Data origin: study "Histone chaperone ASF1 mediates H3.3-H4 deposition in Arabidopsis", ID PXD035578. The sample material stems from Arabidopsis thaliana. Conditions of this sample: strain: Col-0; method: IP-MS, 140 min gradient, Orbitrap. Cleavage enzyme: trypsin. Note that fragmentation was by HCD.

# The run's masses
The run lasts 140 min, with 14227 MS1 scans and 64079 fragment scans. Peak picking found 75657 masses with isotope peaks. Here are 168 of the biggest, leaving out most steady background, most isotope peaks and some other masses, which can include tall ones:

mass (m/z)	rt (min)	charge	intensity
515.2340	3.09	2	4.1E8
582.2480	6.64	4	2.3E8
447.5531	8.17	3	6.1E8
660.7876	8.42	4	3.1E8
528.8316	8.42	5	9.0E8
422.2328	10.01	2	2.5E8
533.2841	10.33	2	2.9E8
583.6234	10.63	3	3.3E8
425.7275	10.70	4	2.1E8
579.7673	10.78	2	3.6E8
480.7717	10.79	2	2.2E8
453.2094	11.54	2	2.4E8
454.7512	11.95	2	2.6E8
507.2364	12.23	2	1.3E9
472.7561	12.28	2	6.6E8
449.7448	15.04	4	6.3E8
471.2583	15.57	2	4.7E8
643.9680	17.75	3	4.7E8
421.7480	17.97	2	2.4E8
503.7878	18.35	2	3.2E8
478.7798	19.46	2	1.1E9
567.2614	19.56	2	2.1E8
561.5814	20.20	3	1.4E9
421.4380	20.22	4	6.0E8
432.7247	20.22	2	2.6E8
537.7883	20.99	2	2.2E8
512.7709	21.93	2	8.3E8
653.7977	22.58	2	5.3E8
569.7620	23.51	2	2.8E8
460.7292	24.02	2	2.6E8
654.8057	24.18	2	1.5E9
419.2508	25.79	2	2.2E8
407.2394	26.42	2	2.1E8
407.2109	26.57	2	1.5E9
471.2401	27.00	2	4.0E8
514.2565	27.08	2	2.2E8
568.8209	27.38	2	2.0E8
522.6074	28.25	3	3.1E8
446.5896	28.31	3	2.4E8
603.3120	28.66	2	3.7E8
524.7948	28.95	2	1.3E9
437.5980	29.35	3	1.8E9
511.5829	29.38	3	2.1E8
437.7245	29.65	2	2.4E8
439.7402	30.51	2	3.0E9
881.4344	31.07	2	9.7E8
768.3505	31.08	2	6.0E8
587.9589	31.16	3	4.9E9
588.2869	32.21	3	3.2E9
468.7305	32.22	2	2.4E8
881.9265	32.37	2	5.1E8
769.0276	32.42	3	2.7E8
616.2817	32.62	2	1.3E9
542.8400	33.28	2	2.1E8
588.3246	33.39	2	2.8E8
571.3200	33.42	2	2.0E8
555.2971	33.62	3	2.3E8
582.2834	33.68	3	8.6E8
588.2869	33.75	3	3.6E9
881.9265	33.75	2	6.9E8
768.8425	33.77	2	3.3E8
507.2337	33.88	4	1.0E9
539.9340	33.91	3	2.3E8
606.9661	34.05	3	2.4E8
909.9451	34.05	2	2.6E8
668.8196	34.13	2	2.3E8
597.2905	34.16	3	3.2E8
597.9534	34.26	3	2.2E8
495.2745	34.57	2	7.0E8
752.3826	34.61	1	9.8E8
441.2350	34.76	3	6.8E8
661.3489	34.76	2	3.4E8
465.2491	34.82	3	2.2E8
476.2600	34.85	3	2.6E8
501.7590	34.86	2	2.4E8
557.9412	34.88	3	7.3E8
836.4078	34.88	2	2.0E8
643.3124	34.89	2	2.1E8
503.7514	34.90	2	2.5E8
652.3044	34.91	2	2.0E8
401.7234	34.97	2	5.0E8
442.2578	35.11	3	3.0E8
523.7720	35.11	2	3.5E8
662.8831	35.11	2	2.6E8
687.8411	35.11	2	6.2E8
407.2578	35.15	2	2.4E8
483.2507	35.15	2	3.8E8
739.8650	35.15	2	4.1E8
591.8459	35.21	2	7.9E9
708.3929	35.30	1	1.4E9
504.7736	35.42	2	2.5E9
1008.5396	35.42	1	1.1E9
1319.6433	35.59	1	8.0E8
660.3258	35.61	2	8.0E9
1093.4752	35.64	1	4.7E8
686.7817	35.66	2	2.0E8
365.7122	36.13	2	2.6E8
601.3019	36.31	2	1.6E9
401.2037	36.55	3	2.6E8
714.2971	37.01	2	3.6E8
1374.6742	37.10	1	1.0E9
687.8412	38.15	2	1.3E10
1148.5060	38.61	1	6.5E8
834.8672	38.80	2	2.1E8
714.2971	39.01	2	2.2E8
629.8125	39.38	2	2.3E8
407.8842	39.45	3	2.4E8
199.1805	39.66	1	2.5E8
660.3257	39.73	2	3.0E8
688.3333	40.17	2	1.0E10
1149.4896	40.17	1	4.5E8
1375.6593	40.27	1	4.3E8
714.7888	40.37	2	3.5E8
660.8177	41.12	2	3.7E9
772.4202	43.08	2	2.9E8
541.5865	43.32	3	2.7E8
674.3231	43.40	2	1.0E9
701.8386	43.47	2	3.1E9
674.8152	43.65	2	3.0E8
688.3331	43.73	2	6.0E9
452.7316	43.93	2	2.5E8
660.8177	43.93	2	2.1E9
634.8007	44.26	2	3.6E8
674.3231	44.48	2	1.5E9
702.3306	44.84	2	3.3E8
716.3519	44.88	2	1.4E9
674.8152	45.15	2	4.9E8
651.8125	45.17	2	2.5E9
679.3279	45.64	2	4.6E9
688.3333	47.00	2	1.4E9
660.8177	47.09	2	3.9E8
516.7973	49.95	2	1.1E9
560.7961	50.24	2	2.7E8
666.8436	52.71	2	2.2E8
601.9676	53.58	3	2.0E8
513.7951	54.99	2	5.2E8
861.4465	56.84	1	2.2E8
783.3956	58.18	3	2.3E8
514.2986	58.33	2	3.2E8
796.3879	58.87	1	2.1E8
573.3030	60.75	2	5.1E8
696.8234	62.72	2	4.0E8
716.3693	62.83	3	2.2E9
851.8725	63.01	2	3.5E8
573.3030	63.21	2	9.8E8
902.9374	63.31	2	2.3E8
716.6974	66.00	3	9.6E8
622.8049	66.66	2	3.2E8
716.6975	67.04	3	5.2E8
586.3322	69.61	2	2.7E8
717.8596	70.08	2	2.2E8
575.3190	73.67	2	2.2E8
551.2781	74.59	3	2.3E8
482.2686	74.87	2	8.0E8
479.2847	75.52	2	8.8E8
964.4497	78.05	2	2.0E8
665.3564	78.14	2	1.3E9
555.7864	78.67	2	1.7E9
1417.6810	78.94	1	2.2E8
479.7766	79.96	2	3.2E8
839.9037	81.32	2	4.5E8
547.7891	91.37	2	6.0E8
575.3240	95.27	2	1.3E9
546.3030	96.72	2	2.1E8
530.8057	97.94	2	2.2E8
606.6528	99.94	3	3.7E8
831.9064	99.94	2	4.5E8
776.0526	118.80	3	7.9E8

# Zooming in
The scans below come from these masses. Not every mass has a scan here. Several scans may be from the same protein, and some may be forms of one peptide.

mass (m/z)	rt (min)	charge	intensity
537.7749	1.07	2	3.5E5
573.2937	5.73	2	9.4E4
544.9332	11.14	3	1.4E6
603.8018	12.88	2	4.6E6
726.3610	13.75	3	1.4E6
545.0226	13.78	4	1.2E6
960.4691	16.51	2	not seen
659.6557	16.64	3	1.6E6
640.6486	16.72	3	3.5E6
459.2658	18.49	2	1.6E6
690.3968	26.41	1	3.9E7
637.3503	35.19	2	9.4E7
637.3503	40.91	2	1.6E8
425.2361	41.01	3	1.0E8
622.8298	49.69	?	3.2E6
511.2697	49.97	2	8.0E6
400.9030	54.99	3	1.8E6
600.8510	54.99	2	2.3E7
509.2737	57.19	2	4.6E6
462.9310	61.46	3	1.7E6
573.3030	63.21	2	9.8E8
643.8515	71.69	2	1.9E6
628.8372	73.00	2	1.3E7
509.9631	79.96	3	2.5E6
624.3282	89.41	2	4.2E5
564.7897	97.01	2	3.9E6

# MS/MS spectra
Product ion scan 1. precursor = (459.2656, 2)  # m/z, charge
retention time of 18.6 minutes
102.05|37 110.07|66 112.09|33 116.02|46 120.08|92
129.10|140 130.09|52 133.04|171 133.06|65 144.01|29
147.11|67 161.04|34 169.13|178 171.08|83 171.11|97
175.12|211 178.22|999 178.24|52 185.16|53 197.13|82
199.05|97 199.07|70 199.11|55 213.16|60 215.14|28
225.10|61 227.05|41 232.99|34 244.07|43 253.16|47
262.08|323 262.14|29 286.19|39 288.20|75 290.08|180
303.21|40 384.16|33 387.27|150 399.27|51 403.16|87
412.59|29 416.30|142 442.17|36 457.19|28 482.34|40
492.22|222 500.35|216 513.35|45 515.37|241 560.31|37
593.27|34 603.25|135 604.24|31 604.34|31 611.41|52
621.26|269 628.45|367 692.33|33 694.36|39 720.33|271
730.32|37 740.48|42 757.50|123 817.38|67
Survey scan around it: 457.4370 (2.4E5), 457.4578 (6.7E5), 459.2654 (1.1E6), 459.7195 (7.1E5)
Best hit: C[+57.0215]ELVIRK
Reliability: 0.50
Alternative assignments: C[+57.0215]EIVIRK (confidence 0.50)
Interpreted peaks, taking the likeliest candidate: imm E (102.05), imm R-NH3 (112.09), y1-H2O (129.10), y1-NH3 (130.09), a1 (133.04), y1 (147.11), a2 (262.08), y2-NH3 (286.19), b2 (290.08), y2 (303.21), y3-NH3 (399.27), b3 (403.16), y3 (416.30), int. LVIR (482.34), y4 (515.37), y5 (628.45), y6 (757.50)

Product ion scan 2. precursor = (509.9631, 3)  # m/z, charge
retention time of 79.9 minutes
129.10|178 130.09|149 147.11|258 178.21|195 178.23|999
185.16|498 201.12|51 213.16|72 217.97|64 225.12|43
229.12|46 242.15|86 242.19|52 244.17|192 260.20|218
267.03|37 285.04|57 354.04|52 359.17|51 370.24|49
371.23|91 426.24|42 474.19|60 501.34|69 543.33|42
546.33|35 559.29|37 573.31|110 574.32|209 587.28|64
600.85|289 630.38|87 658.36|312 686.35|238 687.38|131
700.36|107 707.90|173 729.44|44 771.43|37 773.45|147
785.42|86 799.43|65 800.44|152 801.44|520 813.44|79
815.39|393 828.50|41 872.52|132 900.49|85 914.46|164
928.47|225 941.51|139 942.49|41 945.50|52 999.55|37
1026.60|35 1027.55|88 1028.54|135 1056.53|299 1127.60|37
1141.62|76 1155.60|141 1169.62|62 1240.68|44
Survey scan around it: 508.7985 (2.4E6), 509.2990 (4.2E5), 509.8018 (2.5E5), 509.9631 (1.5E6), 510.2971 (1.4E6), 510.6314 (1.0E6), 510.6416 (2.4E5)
Best hit: LVDSRDIVELQLK
Reliability: 0.99
Interpreted peaks: y1-H2O (129.10), y1-NH3 (130.09), y1 (147.11), a2 (185.16), b2 (213.16), y2-H2O (242.19), y2 (260.20), int. DSR (359.17), y3-H2O (370.24), y3-NH3 (371.23), int. DSRD (474.19), y4 (501.34), y10^2+ (600.85), y5 (630.38), y11^2+ (658.36), b6 (686.35), y12^2+ (707.90), a7 (771.43), b7 (799.43), a9 (999.55), b9 (1027.55)

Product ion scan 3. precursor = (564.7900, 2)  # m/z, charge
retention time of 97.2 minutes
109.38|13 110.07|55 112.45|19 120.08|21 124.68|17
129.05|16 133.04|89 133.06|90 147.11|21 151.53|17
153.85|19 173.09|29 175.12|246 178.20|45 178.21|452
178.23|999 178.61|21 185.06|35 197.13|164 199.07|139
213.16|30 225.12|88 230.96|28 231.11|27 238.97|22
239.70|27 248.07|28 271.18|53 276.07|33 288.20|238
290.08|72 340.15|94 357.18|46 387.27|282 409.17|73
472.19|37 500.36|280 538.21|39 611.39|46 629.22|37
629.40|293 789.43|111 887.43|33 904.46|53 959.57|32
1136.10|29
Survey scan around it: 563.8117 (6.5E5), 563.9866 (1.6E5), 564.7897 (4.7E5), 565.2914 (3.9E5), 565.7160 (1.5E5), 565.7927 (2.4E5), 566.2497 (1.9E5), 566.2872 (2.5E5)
Best hit: [-17.0265]-QLDC[+57.0215]ELVIR
Reliability: 0.70
Alternative assignments: [-17.0265]-QLDC[+57.0215]EIVIR (confidence 0.30)
Interpreted peaks, taking the likeliest candidate: imm C(cam) (133.04), y1 (175.12), a2 (197.13), int. LV (213.16), b2 (225.12), int. DC[+57.0215]-CO (248.07), y2-NH3 (271.18), int. DC[+57.0215] (276.07), y2 (288.20), int. C[+57.0215]E (290.08), b3 (340.15), y3 (387.27), y4 (500.36), y5-H2O (611.39), b5 (629.22), y5 (629.40), y6 (789.43), y7-NH3 (887.43), y7 (904.46)

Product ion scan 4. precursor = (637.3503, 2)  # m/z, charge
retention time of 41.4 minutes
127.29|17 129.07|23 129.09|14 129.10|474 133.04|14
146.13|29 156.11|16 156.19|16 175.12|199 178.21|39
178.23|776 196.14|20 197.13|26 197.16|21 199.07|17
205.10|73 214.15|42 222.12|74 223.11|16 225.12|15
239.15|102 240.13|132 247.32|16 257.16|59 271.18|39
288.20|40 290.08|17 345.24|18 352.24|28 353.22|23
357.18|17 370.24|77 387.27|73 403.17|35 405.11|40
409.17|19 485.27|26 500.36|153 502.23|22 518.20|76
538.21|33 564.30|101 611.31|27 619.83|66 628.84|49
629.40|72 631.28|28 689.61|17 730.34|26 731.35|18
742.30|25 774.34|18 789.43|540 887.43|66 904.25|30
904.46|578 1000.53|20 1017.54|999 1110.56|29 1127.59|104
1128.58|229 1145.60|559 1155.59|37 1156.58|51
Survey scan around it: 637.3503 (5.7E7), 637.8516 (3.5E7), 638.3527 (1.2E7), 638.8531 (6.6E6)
Best hit: KQLDC[+57.0215]ELVIR
Reliability: 0.50
Alternative assignments: KQLDC[+57.0215]EIVIR (confidence 0.50)
Interpreted peaks, taking the likeliest candidate: imm C(cam) (133.04), y1 (175.12), b2-H2O (239.15), b2-NH3 (240.13), b2 (257.16), y2-NH3 (271.18), y2 (288.20), int. C[+57.0215]E (290.08), b3-H2O (352.24), b3-NH3 (353.22), int. QLD (357.18), b3 (370.24), y3 (387.27), int. C[+57.0215]EL (403.17), int. DC[+57.0215]E (405.11), b4 (485.27), y4 (500.36), int. C[+57.0215]ELV (502.23), int. LDC[+57.0215]E (518.20), y9-H2O^2+ (564.30), parent-NH3^2+ (628.84), y5 (629.40), b6 (774.34), y6 (789.43), b7 (887.43), y7 (904.46), y8 (1017.54), y9-H2O (1127.59), y9-NH3 (1128.58), y9 (1145.60)

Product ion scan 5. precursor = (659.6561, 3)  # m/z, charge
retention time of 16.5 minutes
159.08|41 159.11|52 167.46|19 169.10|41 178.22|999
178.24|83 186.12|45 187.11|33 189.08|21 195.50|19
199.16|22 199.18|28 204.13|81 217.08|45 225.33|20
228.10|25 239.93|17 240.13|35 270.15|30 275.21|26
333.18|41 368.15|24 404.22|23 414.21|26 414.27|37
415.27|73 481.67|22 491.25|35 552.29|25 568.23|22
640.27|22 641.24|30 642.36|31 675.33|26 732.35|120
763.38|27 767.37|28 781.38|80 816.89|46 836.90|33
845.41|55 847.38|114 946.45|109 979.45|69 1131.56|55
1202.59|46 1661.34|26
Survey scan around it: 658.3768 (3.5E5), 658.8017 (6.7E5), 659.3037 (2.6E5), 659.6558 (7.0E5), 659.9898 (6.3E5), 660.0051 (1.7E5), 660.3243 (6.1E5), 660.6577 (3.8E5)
Best hit: VSTGASSNAAK[+57.0215]VDGPSSAEGK
Reliability: 0.90
Interpreted peaks: a2 (159.11), b2-H2O (169.10), y2-H2O (186.12), b2 (187.11), y2 (204.13), b3-H2O (270.15), y3 (333.18), y5 (491.25), y7 (675.33), y8 (732.35), y16^2+ (781.38), y17^2+ (816.89), y18-NH3^2+ (836.90), y18^2+ (845.41), y9 (847.38), y10 (946.45), y11 (1131.56), y12 (1202.59)

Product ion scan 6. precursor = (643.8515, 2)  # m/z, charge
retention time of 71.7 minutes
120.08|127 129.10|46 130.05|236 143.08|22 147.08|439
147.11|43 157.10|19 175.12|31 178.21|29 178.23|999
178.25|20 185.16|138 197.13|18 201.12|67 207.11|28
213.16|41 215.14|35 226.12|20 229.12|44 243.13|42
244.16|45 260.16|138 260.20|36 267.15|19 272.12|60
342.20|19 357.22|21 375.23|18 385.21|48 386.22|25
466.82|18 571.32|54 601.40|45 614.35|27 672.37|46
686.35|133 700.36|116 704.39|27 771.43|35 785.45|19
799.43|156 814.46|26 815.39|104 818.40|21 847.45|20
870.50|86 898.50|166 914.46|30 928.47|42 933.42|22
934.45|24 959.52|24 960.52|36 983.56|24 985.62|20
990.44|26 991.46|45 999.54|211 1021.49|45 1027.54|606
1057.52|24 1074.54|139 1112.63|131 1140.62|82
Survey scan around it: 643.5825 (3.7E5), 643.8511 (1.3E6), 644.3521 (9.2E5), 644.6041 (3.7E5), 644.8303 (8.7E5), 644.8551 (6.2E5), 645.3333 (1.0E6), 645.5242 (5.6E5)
Against scan 2, this peptide measures about 241.18 Da lighter. Recurring here: that scan's b2, b6, b7 and b9. Shifted by that mass: that scan's y4 to 260.16 (y2 here).
Best hit: LVDSRDIVELQ
Reliability: 0.99
Interpreted peaks: y1-NH3 (130.05), y1 (147.08), a2 (185.16), int. DI-CO (201.12), b2 (213.16), int. DI (229.12), y2-NH3 (243.13), y2 (260.16), int. IVE (342.20), b5 (571.32), b6 (686.35), a7 (771.43), b7 (799.43), a8 (870.50), b8 (898.50), y8 (959.52), a9 (999.54), b9 (1027.54), y9-NH3 (1057.52), y9 (1074.54), a10 (1112.63), b10 (1140.62)

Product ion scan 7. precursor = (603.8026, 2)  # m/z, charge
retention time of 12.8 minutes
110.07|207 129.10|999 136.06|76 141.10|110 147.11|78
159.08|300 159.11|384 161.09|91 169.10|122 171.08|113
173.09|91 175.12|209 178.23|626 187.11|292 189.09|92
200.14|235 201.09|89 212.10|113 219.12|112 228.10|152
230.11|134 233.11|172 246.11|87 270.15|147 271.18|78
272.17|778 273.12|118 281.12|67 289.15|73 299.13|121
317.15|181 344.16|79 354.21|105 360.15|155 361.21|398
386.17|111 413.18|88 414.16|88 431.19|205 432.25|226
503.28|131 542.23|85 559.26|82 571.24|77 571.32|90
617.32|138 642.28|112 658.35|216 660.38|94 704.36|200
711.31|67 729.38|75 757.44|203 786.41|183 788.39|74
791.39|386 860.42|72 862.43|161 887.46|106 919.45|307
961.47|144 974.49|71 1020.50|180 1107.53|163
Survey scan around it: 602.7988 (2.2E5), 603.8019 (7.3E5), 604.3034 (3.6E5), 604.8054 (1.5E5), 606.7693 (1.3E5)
Relative to scan 5, this peptide measures about 770.36 Da lighter. The peaks in common include scan 5's b2. Moved by the same mass: scan 5's y11 to 361.21 (y3 here), y12 to 432.25 (y4 here).
Best hit: VSTGASSNAAKVD
Reliability: 0.99
Interpreted peaks: a2 (159.11), b2-H2O (169.10), b2 (187.11), int. TGA-H2O (212.10), int. STG-H2O (228.10), int. TGA (230.11), y2 (233.11), int. STG (246.11), b3-H2O (270.15), int. AAK (271.18), int. SNA (273.12), int. STGA (317.15), int. SNAA (344.16), int. ASSN (360.15), y3 (361.21), y4 (432.25), y5 (503.28), y6 (617.32), y7 (704.36), y8 (791.39), y9 (862.43), y10 (919.45), b11 (974.49), y11 (1020.50), y12 (1107.53)

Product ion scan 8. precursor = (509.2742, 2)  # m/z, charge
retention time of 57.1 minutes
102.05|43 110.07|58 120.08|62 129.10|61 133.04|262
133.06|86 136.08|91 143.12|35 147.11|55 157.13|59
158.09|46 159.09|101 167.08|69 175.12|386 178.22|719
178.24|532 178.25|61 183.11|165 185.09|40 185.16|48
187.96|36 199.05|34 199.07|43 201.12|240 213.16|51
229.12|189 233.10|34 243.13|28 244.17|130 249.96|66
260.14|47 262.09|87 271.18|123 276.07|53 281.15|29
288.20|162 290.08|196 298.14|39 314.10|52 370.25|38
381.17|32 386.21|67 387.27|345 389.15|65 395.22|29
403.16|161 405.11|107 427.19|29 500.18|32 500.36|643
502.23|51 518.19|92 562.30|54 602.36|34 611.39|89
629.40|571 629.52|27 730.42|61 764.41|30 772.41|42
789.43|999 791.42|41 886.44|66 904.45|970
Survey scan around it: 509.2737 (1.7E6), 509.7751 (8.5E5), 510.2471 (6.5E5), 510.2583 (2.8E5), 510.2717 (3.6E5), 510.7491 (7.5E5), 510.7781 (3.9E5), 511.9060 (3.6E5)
Best hit: LDC[+57.0215]ELVIR
Reliability: 0.50
Alternative assignments: LDC[+57.0215]EIVIR (confidence 0.50)
Interpreted peaks, taking the likeliest candidate: imm E (102.05), imm C(cam) (133.04), y1-NH3 (158.09), y1 (175.12), int. LV-CO (185.16), a2 (201.12), int. LV (213.16), b2 (229.12), int. EL (243.13), int. C[+57.0215]E-CO (262.09), y2-NH3 (271.18), int. DC[+57.0215] (276.07), y2 (288.20), int. C[+57.0215]E (290.08), y3-NH3 (370.25), y6-H2O^2+ (386.21), y3 (387.27), b3 (389.15), y6^2+ (395.22), int. C[+57.0215]EL (403.16), int. DC[+57.0215]E (405.11), b4-H2O (500.18), y4 (500.36), int. C[+57.0215]ELV (502.23), b4 (518.19), y5-H2O (611.39), y5 (629.40), y6-NH3 (772.41), y6 (789.43), y7-H2O (886.44), y7 (904.45)

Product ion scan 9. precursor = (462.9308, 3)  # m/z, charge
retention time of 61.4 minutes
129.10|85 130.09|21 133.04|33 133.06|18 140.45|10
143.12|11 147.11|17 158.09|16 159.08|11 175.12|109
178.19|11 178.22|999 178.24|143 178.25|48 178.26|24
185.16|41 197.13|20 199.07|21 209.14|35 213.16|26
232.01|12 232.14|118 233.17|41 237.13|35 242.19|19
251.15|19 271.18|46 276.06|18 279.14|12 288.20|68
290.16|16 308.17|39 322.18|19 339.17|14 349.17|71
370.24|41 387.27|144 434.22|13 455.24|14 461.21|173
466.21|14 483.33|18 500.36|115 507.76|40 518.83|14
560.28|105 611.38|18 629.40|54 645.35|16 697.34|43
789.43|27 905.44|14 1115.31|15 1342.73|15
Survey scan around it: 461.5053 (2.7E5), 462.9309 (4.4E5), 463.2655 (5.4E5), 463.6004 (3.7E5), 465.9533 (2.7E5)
Best hit: LKQLDC[+57.0215]ELVIR
Reliability: 0.50
Alternative assignments: LKQLDC[+57.0215]EIVIR (confidence 0.50)
Interpreted peaks, taking the likeliest candidate: imm C(cam) (133.04), y1-NH3 (158.09), y1 (175.12), b4-H2O^2+ (233.17), b2 (242.19), y2-NH3 (271.18), y2 (288.20), b3 (370.24), y3 (387.27), b4 (483.33), y4 (500.36), y5 (629.40), y6 (789.43)

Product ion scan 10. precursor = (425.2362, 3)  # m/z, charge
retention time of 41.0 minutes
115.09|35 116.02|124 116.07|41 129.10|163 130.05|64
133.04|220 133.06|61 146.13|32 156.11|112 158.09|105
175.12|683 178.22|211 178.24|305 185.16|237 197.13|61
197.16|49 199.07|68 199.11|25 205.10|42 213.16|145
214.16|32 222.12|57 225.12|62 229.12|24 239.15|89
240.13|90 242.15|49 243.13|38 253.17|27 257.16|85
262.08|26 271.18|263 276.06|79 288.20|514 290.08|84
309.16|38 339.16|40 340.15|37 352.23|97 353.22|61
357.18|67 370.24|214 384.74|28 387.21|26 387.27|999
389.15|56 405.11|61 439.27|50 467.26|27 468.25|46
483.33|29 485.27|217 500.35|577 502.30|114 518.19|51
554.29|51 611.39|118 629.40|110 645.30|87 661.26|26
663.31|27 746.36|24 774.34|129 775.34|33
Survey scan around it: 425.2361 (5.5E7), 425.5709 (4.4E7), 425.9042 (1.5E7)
Best hit: KQLDC[+57.0215]ELVIR
Reliability: 0.50
Alternative assignments: KQLDC[+57.0215]EIVIR (confidence 0.50)
Interpreted peaks, taking the likeliest candidate: imm C(cam) (133.04), y1-NH3 (158.09), y1 (175.12), int. LV-CO (185.16), int. LV (213.16), int. QL-CO (214.16), int. EL-H2O (225.12), int. LD (229.12), b2-H2O (239.15), b2-NH3 (240.13), int. QL (242.15), int. EL (243.13), b2 (257.16), int. C[+57.0215]E-CO (262.08), y2-NH3 (271.18), int. DC[+57.0215] (276.06), y2 (288.20), int. C[+57.0215]E (290.08), b3-H2O (352.23), b3-NH3 (353.22), int. QLD (357.18), b3 (370.24), y3 (387.27), int. LDC[+57.0215] (389.15), int. DC[+57.0215]E (405.11), b4-H2O (467.26), b4-NH3 (468.25), y4-NH3 (483.33), b4 (485.27), y4 (500.35), int. LDC[+57.0215]E (518.19), y5-H2O (611.39), y5 (629.40), b5 (645.30), b6 (774.34)

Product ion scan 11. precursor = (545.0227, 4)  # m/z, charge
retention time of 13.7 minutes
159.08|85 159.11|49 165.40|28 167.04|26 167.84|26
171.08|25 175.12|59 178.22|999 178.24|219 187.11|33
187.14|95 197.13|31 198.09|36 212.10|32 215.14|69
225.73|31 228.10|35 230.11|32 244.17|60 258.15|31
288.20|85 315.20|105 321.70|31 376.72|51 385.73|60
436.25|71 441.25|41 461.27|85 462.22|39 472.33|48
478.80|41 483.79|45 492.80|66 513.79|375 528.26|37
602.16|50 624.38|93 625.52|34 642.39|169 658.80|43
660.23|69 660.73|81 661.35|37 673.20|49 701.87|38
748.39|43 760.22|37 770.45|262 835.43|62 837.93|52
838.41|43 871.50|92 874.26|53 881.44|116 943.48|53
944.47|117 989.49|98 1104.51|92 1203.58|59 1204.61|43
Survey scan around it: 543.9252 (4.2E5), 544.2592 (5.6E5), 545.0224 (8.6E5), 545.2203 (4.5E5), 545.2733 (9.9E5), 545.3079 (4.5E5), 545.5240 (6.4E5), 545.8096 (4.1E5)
Best hit: VSTGASSNAAKVDGPSSAEGKEK
Reliability: 0.99
Interpreted peaks: a2 (159.11), b2 (187.11), y2-H2O (258.15), y4 (461.27), y6 (661.35), y14^2+ (701.87), y7 (748.39), y8 (835.43), y17^2+ (837.93), y18^2+ (881.44), y10 (989.49), y11 (1104.51), y12 (1203.58)

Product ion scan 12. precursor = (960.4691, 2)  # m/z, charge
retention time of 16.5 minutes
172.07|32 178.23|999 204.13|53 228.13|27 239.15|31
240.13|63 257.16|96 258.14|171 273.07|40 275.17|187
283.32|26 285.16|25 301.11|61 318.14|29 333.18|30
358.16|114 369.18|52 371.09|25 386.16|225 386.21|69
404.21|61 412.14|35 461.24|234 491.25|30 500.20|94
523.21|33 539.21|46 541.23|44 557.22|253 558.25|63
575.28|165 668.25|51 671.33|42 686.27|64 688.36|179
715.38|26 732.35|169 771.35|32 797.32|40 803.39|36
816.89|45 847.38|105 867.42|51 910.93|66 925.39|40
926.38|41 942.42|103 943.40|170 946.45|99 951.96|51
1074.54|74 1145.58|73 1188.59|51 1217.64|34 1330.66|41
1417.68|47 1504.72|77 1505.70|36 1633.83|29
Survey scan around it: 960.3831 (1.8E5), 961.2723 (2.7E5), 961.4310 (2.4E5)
Compared with scan 5, the neutral mass is about 57.02 Da lighter. Recurring here: scan 5's y2, y3, y5, y8, y9 and y10. Shifted by that mass, divided by the ion's charge: that scan's y11 to 1074.54, y12 to 1145.58, y18^2+ to 816.89.
Best hit: VSTGASSNAAKVDGPSSAEGK
Reliability: 0.99
Interpreted peaks: y2 (204.13), y3 (333.18), int. VDGP (369.18), y4-H2O (386.21), y4 (404.21), y5 (491.25), y8 (732.35), y18^2+ (816.89), y9 (847.38), y19^2+ (867.42), y20^2+ (910.93), y10 (946.45), parent-NH3^2+ (951.96), y11 (1074.54), y12 (1145.58), b13 (1188.59), y14 (1330.66), y15 (1417.68), y16 (1504.72)

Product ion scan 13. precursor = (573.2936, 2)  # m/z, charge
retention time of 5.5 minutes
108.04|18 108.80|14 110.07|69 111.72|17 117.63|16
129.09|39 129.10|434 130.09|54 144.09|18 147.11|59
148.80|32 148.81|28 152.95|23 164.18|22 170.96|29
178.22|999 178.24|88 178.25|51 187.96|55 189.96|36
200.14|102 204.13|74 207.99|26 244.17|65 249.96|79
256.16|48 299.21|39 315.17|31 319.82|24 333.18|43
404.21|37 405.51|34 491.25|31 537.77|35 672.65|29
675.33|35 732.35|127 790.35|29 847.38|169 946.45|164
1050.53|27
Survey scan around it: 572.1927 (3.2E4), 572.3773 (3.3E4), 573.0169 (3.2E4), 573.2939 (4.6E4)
Compared with scan 12, this peptide measures about 774.35 Da lighter. The peaks in common include scan 12's y2, y3, y4, y5, y8, y9 and y10.
Best hit: AKVDGPSSAEGK
Reliability: 0.99
Interpreted peaks: y1-H2O (129.10), y1-NH3 (130.09), y1 (147.11), b2 (200.14), y2 (204.13), b3 (299.21), y3-H2O (315.17), y3 (333.18), y4 (404.21), y5 (491.25), y11^2+ (537.77), y7 (675.33), y8 (732.35), y9 (847.38), y10 (946.45)

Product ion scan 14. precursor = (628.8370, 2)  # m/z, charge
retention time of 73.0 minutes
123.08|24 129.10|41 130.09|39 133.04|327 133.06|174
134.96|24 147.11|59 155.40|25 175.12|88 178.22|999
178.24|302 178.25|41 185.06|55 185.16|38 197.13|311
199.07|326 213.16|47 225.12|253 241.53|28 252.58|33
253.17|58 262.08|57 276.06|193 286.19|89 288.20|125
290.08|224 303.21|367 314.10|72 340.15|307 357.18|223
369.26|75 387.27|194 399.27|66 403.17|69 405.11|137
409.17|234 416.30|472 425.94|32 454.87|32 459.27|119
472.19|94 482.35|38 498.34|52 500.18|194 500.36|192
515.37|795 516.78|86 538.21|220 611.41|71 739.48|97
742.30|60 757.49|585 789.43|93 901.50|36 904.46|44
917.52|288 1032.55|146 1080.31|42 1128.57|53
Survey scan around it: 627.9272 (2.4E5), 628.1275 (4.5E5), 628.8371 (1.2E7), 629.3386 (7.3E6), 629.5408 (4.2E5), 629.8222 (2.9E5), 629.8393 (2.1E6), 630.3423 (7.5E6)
Best hit: [-17.0265]-QLDC[+57.0215]ELVIRK
Reliability: 0.70
Alternative assignments: [-17.0265]-QLDC[+57.0215]EIVIRK (confidence 0.30)
Interpreted peaks, taking the likeliest candidate: y1-H2O (129.10), y1-NH3 (130.09), imm C(cam) (133.04), y1 (147.11), int. LV-CO (185.16), a2 (197.13), int. LV (213.16), b2 (225.12), int. C[+57.0215]E-CO (262.08), int. DC[+57.0215] (276.06), y2-NH3 (286.19), int. C[+57.0215]E (290.08), y2 (303.21), b3 (340.15), int. VIR (369.26), y3-NH3 (399.27), int. C[+57.0215]EL (403.17), int. DC[+57.0215]E (405.11), y3 (416.30), y7^2+ (459.27), a4 (472.19), y4-NH3 (498.34), b4 (500.18), y4 (515.37), y8^2+ (516.78), y6-H2O (739.48), b6 (742.30), y6 (757.49), y7 (917.52), y8 (1032.55)

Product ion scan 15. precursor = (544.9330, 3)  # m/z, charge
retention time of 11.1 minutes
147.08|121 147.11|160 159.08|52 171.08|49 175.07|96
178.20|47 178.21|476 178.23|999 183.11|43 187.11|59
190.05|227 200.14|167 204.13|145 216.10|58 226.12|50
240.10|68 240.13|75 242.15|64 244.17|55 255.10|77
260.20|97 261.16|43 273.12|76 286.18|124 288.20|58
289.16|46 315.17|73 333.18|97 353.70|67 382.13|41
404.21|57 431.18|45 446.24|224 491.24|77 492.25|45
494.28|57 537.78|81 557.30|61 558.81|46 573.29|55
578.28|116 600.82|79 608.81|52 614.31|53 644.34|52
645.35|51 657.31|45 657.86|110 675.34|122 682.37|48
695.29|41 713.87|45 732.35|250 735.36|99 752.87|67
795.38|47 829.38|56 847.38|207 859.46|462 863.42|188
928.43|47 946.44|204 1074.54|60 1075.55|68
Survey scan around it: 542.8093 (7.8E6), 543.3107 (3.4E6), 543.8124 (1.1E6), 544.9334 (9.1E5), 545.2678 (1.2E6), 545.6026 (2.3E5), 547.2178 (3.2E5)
Relative to scan 12, the neutral mass is about 287.15 Da lighter. Shared peaks include that scan's y2, y3, y4, y5, y8, y9, y10 and y11.
Best hit: GASSNAAKVDGPSSAEGK
Reliability: 0.99
Interpreted peaks: y1 (147.11), y2-NH3 (187.11), y2 (204.13), b3 (216.10), int. SNA (273.12), y3-H2O (315.17), y3 (333.18), y4 (404.21), y5 (491.24), y11^2+ (537.78), y12^2+ (573.29), y6 (578.28), y13^2+ (608.81), y7-H2O (657.31), y7 (675.34), y8 (732.35), y16^2+ (752.87), y9-H2O (829.38), y9 (847.38), y10-H2O (928.43), y10 (946.44), y11 (1074.54), y11 isotope (1075.55)

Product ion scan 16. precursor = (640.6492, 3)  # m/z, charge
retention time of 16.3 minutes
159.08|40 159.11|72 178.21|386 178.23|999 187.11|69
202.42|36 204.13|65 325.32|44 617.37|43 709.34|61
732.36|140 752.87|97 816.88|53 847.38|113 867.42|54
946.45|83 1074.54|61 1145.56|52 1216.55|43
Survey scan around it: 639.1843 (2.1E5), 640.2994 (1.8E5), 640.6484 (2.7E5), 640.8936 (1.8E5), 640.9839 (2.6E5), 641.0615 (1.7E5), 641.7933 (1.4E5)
Same neutral mass as scan 12, in a different charge state and at about the same time. Shared peaks include that scan's y2, y8, y9, y10, y11, y18^2+ and y19^2+.
Best hit: VSTGASSNAAKVDGPSSAEGK
Reliability: 0.90
Interpreted peaks: a2 (159.11), b2 (187.11), y2 (204.13), y15^2+ (709.34), y8 (732.36), y16^2+ (752.87), y18^2+ (816.88), y9 (847.38), y19^2+ (867.42), y10 (946.45), y11 (1074.54)

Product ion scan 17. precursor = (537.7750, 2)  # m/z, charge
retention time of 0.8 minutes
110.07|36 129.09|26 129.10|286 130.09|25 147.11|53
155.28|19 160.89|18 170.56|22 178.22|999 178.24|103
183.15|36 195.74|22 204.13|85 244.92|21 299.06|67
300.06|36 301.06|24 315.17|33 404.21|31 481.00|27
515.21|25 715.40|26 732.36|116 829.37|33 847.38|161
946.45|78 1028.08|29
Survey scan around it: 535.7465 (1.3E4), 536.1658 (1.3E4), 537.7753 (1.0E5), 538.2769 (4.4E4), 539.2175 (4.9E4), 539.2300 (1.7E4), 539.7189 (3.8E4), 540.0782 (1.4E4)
Compared with scan 13, the neutral mass is about 71.04 Da lighter. The peaks in common include that scan's y1, y2, y4, y8, y9 and y10.
Best hit: KVDGPSSAEGK
Reliability: 0.99
Interpreted peaks: y1-H2O (129.10), y1-NH3 (130.09), y1 (147.11), y2 (204.13), y3-H2O (315.17), y4 (404.21), y8 (732.36), y9-H2O (829.37), y9 (847.38), y10 (946.45)

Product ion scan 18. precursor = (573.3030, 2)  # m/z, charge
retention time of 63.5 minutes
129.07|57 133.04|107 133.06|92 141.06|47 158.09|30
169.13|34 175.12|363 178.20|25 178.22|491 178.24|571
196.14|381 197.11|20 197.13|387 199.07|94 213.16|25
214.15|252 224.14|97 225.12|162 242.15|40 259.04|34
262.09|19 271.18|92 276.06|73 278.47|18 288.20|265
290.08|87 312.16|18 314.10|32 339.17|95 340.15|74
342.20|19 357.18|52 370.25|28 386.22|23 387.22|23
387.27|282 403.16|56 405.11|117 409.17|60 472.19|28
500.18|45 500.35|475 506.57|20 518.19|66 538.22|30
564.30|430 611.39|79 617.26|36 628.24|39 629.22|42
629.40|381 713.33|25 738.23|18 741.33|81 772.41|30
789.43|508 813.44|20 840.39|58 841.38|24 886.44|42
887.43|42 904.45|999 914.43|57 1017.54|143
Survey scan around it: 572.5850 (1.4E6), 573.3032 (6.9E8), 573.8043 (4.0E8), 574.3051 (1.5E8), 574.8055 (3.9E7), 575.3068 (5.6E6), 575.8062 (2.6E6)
Best hit: QLDC[+57.0215]ELVIR
Reliability: 0.70
Alternative assignments: QLDC[+57.0215]EIVIR (confidence 0.30)
Interpreted peaks, taking the likeliest candidate: imm C(cam) (133.04), y1-NH3 (158.09), y1 (175.12), int. LV (213.16), a2 (214.15), b2-H2O (224.14), b2-NH3 (225.12), b2 (242.15), int. C[+57.0215]E-CO (262.09), y2-NH3 (271.18), int. DC[+57.0215] (276.06), y2 (288.20), int. C[+57.0215]E (290.08), b3-H2O (339.17), b3-NH3 (340.15), b3 (357.18), y3-NH3 (370.25), y3 (387.27), int. C[+57.0215]EL (403.16), int. DC[+57.0215]E (405.11), b4-NH3 (500.18), y4 (500.35), int. LDC[+57.0215]E (518.19), parent-H2O^2+ (564.30), y5-H2O (611.39), b5-H2O (628.24), b5-NH3 (629.22), y5 (629.40), b6-H2O (741.33), y6-NH3 (772.41), y6 (789.43), b7-H2O (840.39), y7-H2O (886.44), y7-NH3 (887.43), y7 (904.45), y8 (1017.54)

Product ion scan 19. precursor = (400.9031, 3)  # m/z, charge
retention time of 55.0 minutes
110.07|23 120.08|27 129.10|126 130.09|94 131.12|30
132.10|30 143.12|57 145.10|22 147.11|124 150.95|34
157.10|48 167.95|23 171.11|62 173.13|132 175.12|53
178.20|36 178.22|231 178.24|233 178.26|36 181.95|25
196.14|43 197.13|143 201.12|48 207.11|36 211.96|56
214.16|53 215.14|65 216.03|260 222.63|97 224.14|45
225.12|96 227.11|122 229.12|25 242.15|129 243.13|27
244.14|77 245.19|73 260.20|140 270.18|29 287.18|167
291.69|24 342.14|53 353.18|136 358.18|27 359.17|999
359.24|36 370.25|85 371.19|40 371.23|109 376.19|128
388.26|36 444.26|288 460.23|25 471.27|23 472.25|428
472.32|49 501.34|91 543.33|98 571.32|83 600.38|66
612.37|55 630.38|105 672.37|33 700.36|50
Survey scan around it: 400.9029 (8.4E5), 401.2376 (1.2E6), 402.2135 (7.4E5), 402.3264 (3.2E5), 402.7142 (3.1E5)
Compared with scan 2, the neutral mass is about 327.18 Da lighter. The peaks in common include that scan's y1, y2, y4 and y5. Moved by the same mass: that scan's b6 to 359.17 (b3 here), b7 to 472.25 (b4 here), b9 to 700.36 (b6 here).
Best hit: SRDIVELQLK
Reliability: 0.99
Interpreted peaks: y1-H2O (129.10), y1-NH3 (130.09), y1 (147.11), int. DI-CO (201.12), int. LQ-CO (214.16), int. EL-CO (215.14), int. EL-H2O (225.12), b2-NH3 (227.11), int. DI (229.12), int. LQ (242.15), int. EL (243.13), b2 (244.14), y2 (260.20), b3-NH3 (342.14), int. ELQ-H2O (353.18), b3 (359.17), y3-H2O (370.25), int. ELQ (371.19), y3-NH3 (371.23), y3 (388.26), a4 (444.26), b4 (472.25), y4 (501.34), a5 (543.33), b5 (571.32), y5-H2O (612.37), y5 (630.38), a6 (672.37), b6 (700.36)

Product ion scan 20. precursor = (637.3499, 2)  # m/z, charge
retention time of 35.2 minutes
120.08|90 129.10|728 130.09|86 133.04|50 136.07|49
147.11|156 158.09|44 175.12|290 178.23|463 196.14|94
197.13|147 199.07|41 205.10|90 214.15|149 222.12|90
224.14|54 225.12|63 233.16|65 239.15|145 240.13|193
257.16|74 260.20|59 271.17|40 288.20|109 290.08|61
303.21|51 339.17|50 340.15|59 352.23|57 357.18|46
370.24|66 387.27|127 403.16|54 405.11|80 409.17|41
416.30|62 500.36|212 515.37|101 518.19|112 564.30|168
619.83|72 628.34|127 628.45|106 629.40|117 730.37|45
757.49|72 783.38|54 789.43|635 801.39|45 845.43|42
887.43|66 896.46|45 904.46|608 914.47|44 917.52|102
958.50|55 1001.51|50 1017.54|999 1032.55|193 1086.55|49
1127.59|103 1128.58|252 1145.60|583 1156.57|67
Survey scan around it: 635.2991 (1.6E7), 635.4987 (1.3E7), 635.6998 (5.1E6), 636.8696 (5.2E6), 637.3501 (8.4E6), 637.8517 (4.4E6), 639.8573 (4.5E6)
Best hit: QLDC[+57.0215]ELVIRK
Reliability: 0.70
Alternative assignments: QLDC[+57.0215]EIVIRK (confidence 0.30)
Interpreted peaks, taking the likeliest candidate: y1-H2O (129.10), y1-NH3 (130.09), imm C(cam) (133.04), y1 (147.11), a2 (214.15), b2-H2O (224.14), b2-NH3 (225.12), y2 (303.21), b3-H2O (339.17), b3-NH3 (340.15), b3 (357.18), y6-H2O^2+ (370.24), y3 (416.30), y4 (515.37), b9^2+ (564.30), parent-H2O^2+ (628.34), y5 (628.45), y6 (757.49), y7 (917.52), y8 (1032.55), b9 (1127.59)

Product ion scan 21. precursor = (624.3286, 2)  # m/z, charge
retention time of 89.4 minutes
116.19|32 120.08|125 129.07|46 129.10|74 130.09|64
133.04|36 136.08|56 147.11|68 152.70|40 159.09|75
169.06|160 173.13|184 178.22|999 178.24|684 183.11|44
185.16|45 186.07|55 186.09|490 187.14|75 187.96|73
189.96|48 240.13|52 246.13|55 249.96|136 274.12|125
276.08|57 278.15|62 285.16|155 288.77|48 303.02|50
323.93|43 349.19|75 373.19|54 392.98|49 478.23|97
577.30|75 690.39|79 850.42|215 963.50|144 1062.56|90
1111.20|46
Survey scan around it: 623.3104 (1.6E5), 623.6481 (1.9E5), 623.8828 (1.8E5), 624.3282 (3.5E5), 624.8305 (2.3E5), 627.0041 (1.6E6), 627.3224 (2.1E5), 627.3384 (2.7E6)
Best hit: GQVLC[+57.0215]IVEAMK
Reliability: 0.99
Interpreted peaks: y1-H2O (129.10), y1-NH3 (130.09), imm C(cam) (133.04), y1 (147.11), b2-NH3 (169.06), b2 (186.09), y2 (278.15), b3 (285.16), y3 (349.19), int. VLC[+57.0215] (373.19), y4 (478.23), y5 (577.30), y6 (690.39), y7 (850.42), y8 (963.50), y9 (1062.56)

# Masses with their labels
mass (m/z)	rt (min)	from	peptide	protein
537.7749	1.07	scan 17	KVDGPSSAEGK	BCCP1
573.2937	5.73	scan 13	AKVDGPSSAEGK	BCCP1
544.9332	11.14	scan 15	GASSNAAKVDGPSSAEGK	BCCP1
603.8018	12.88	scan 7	VSTGASSNAAKVD	BCCP1
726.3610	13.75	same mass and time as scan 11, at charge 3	VSTGASSNAAKVDGPSSAEGKEK	BCCP1
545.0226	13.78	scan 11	VSTGASSNAAKVDGPSSAEGKEK	BCCP1
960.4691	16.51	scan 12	VSTGASSNAAKVDGPSSAEGK	BCCP1
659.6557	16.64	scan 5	VSTGASSNAAK[+57.0215]VDGPSSAEGK	BCCP1
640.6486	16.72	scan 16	VSTGASSNAAKVDGPSSAEGK	BCCP1
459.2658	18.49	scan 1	C[+57.0215]ELVIRK (I or L uncertain)	BCCP1 (or a close relative)
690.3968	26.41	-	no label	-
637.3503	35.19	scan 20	QLDC[+57.0215]ELVIRK (I or L uncertain)	BCCP1 (or a close relative)
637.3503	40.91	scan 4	KQLDC[+57.0215]ELVIR (I or L uncertain)	BCCP1 (or a close relative)
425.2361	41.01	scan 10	KQLDC[+57.0215]ELVIR (I or L uncertain)	BCCP1 (or a close relative)
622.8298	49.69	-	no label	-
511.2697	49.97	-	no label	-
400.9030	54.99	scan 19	SRDIVELQLK	BCCP1
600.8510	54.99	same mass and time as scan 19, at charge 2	SRDIVELQLK	BCCP1
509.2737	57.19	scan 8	LDC[+57.0215]ELVIR (I or L uncertain)	BCCP1 (or a close relative)
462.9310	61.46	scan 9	LKQLDC[+57.0215]ELVIR (I or L uncertain)	BCCP1 (or a close relative)
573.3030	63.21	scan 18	QLDC[+57.0215]ELVIR (I or L uncertain)	BCCP1 (or a close relative)
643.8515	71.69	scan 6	LVDSRDIVELQ	BCCP1
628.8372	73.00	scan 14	[-17.0265]-QLDC[+57.0215]ELVIRK (I or L uncertain)	BCCP1 (or a close relative)
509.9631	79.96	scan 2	LVDSRDIVELQLK	BCCP1
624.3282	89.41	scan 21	GQVLC[+57.0215]IVEAMK	BCCP1
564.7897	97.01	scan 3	[-17.0265]-QLDC[+57.0215]ELVIR (I or L uncertain)	BCCP1 (or a close relative)

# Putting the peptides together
- Scans 1, 2, 3, 4, 5, 6, 7, 8, 9, 10, 11, 12, 13, 14, 15, 16, 17, 18, 19, 20 and 21: 16 peptides of Biotin carboxyl carrier protein of acetyl-CoA carboxylase 1, chloroplastic (BCCP1, Q42533). These scans cover residues 67-89, 121-143 and 235-245 of its 280 residues. 6 of the peptides could also come from a close relative.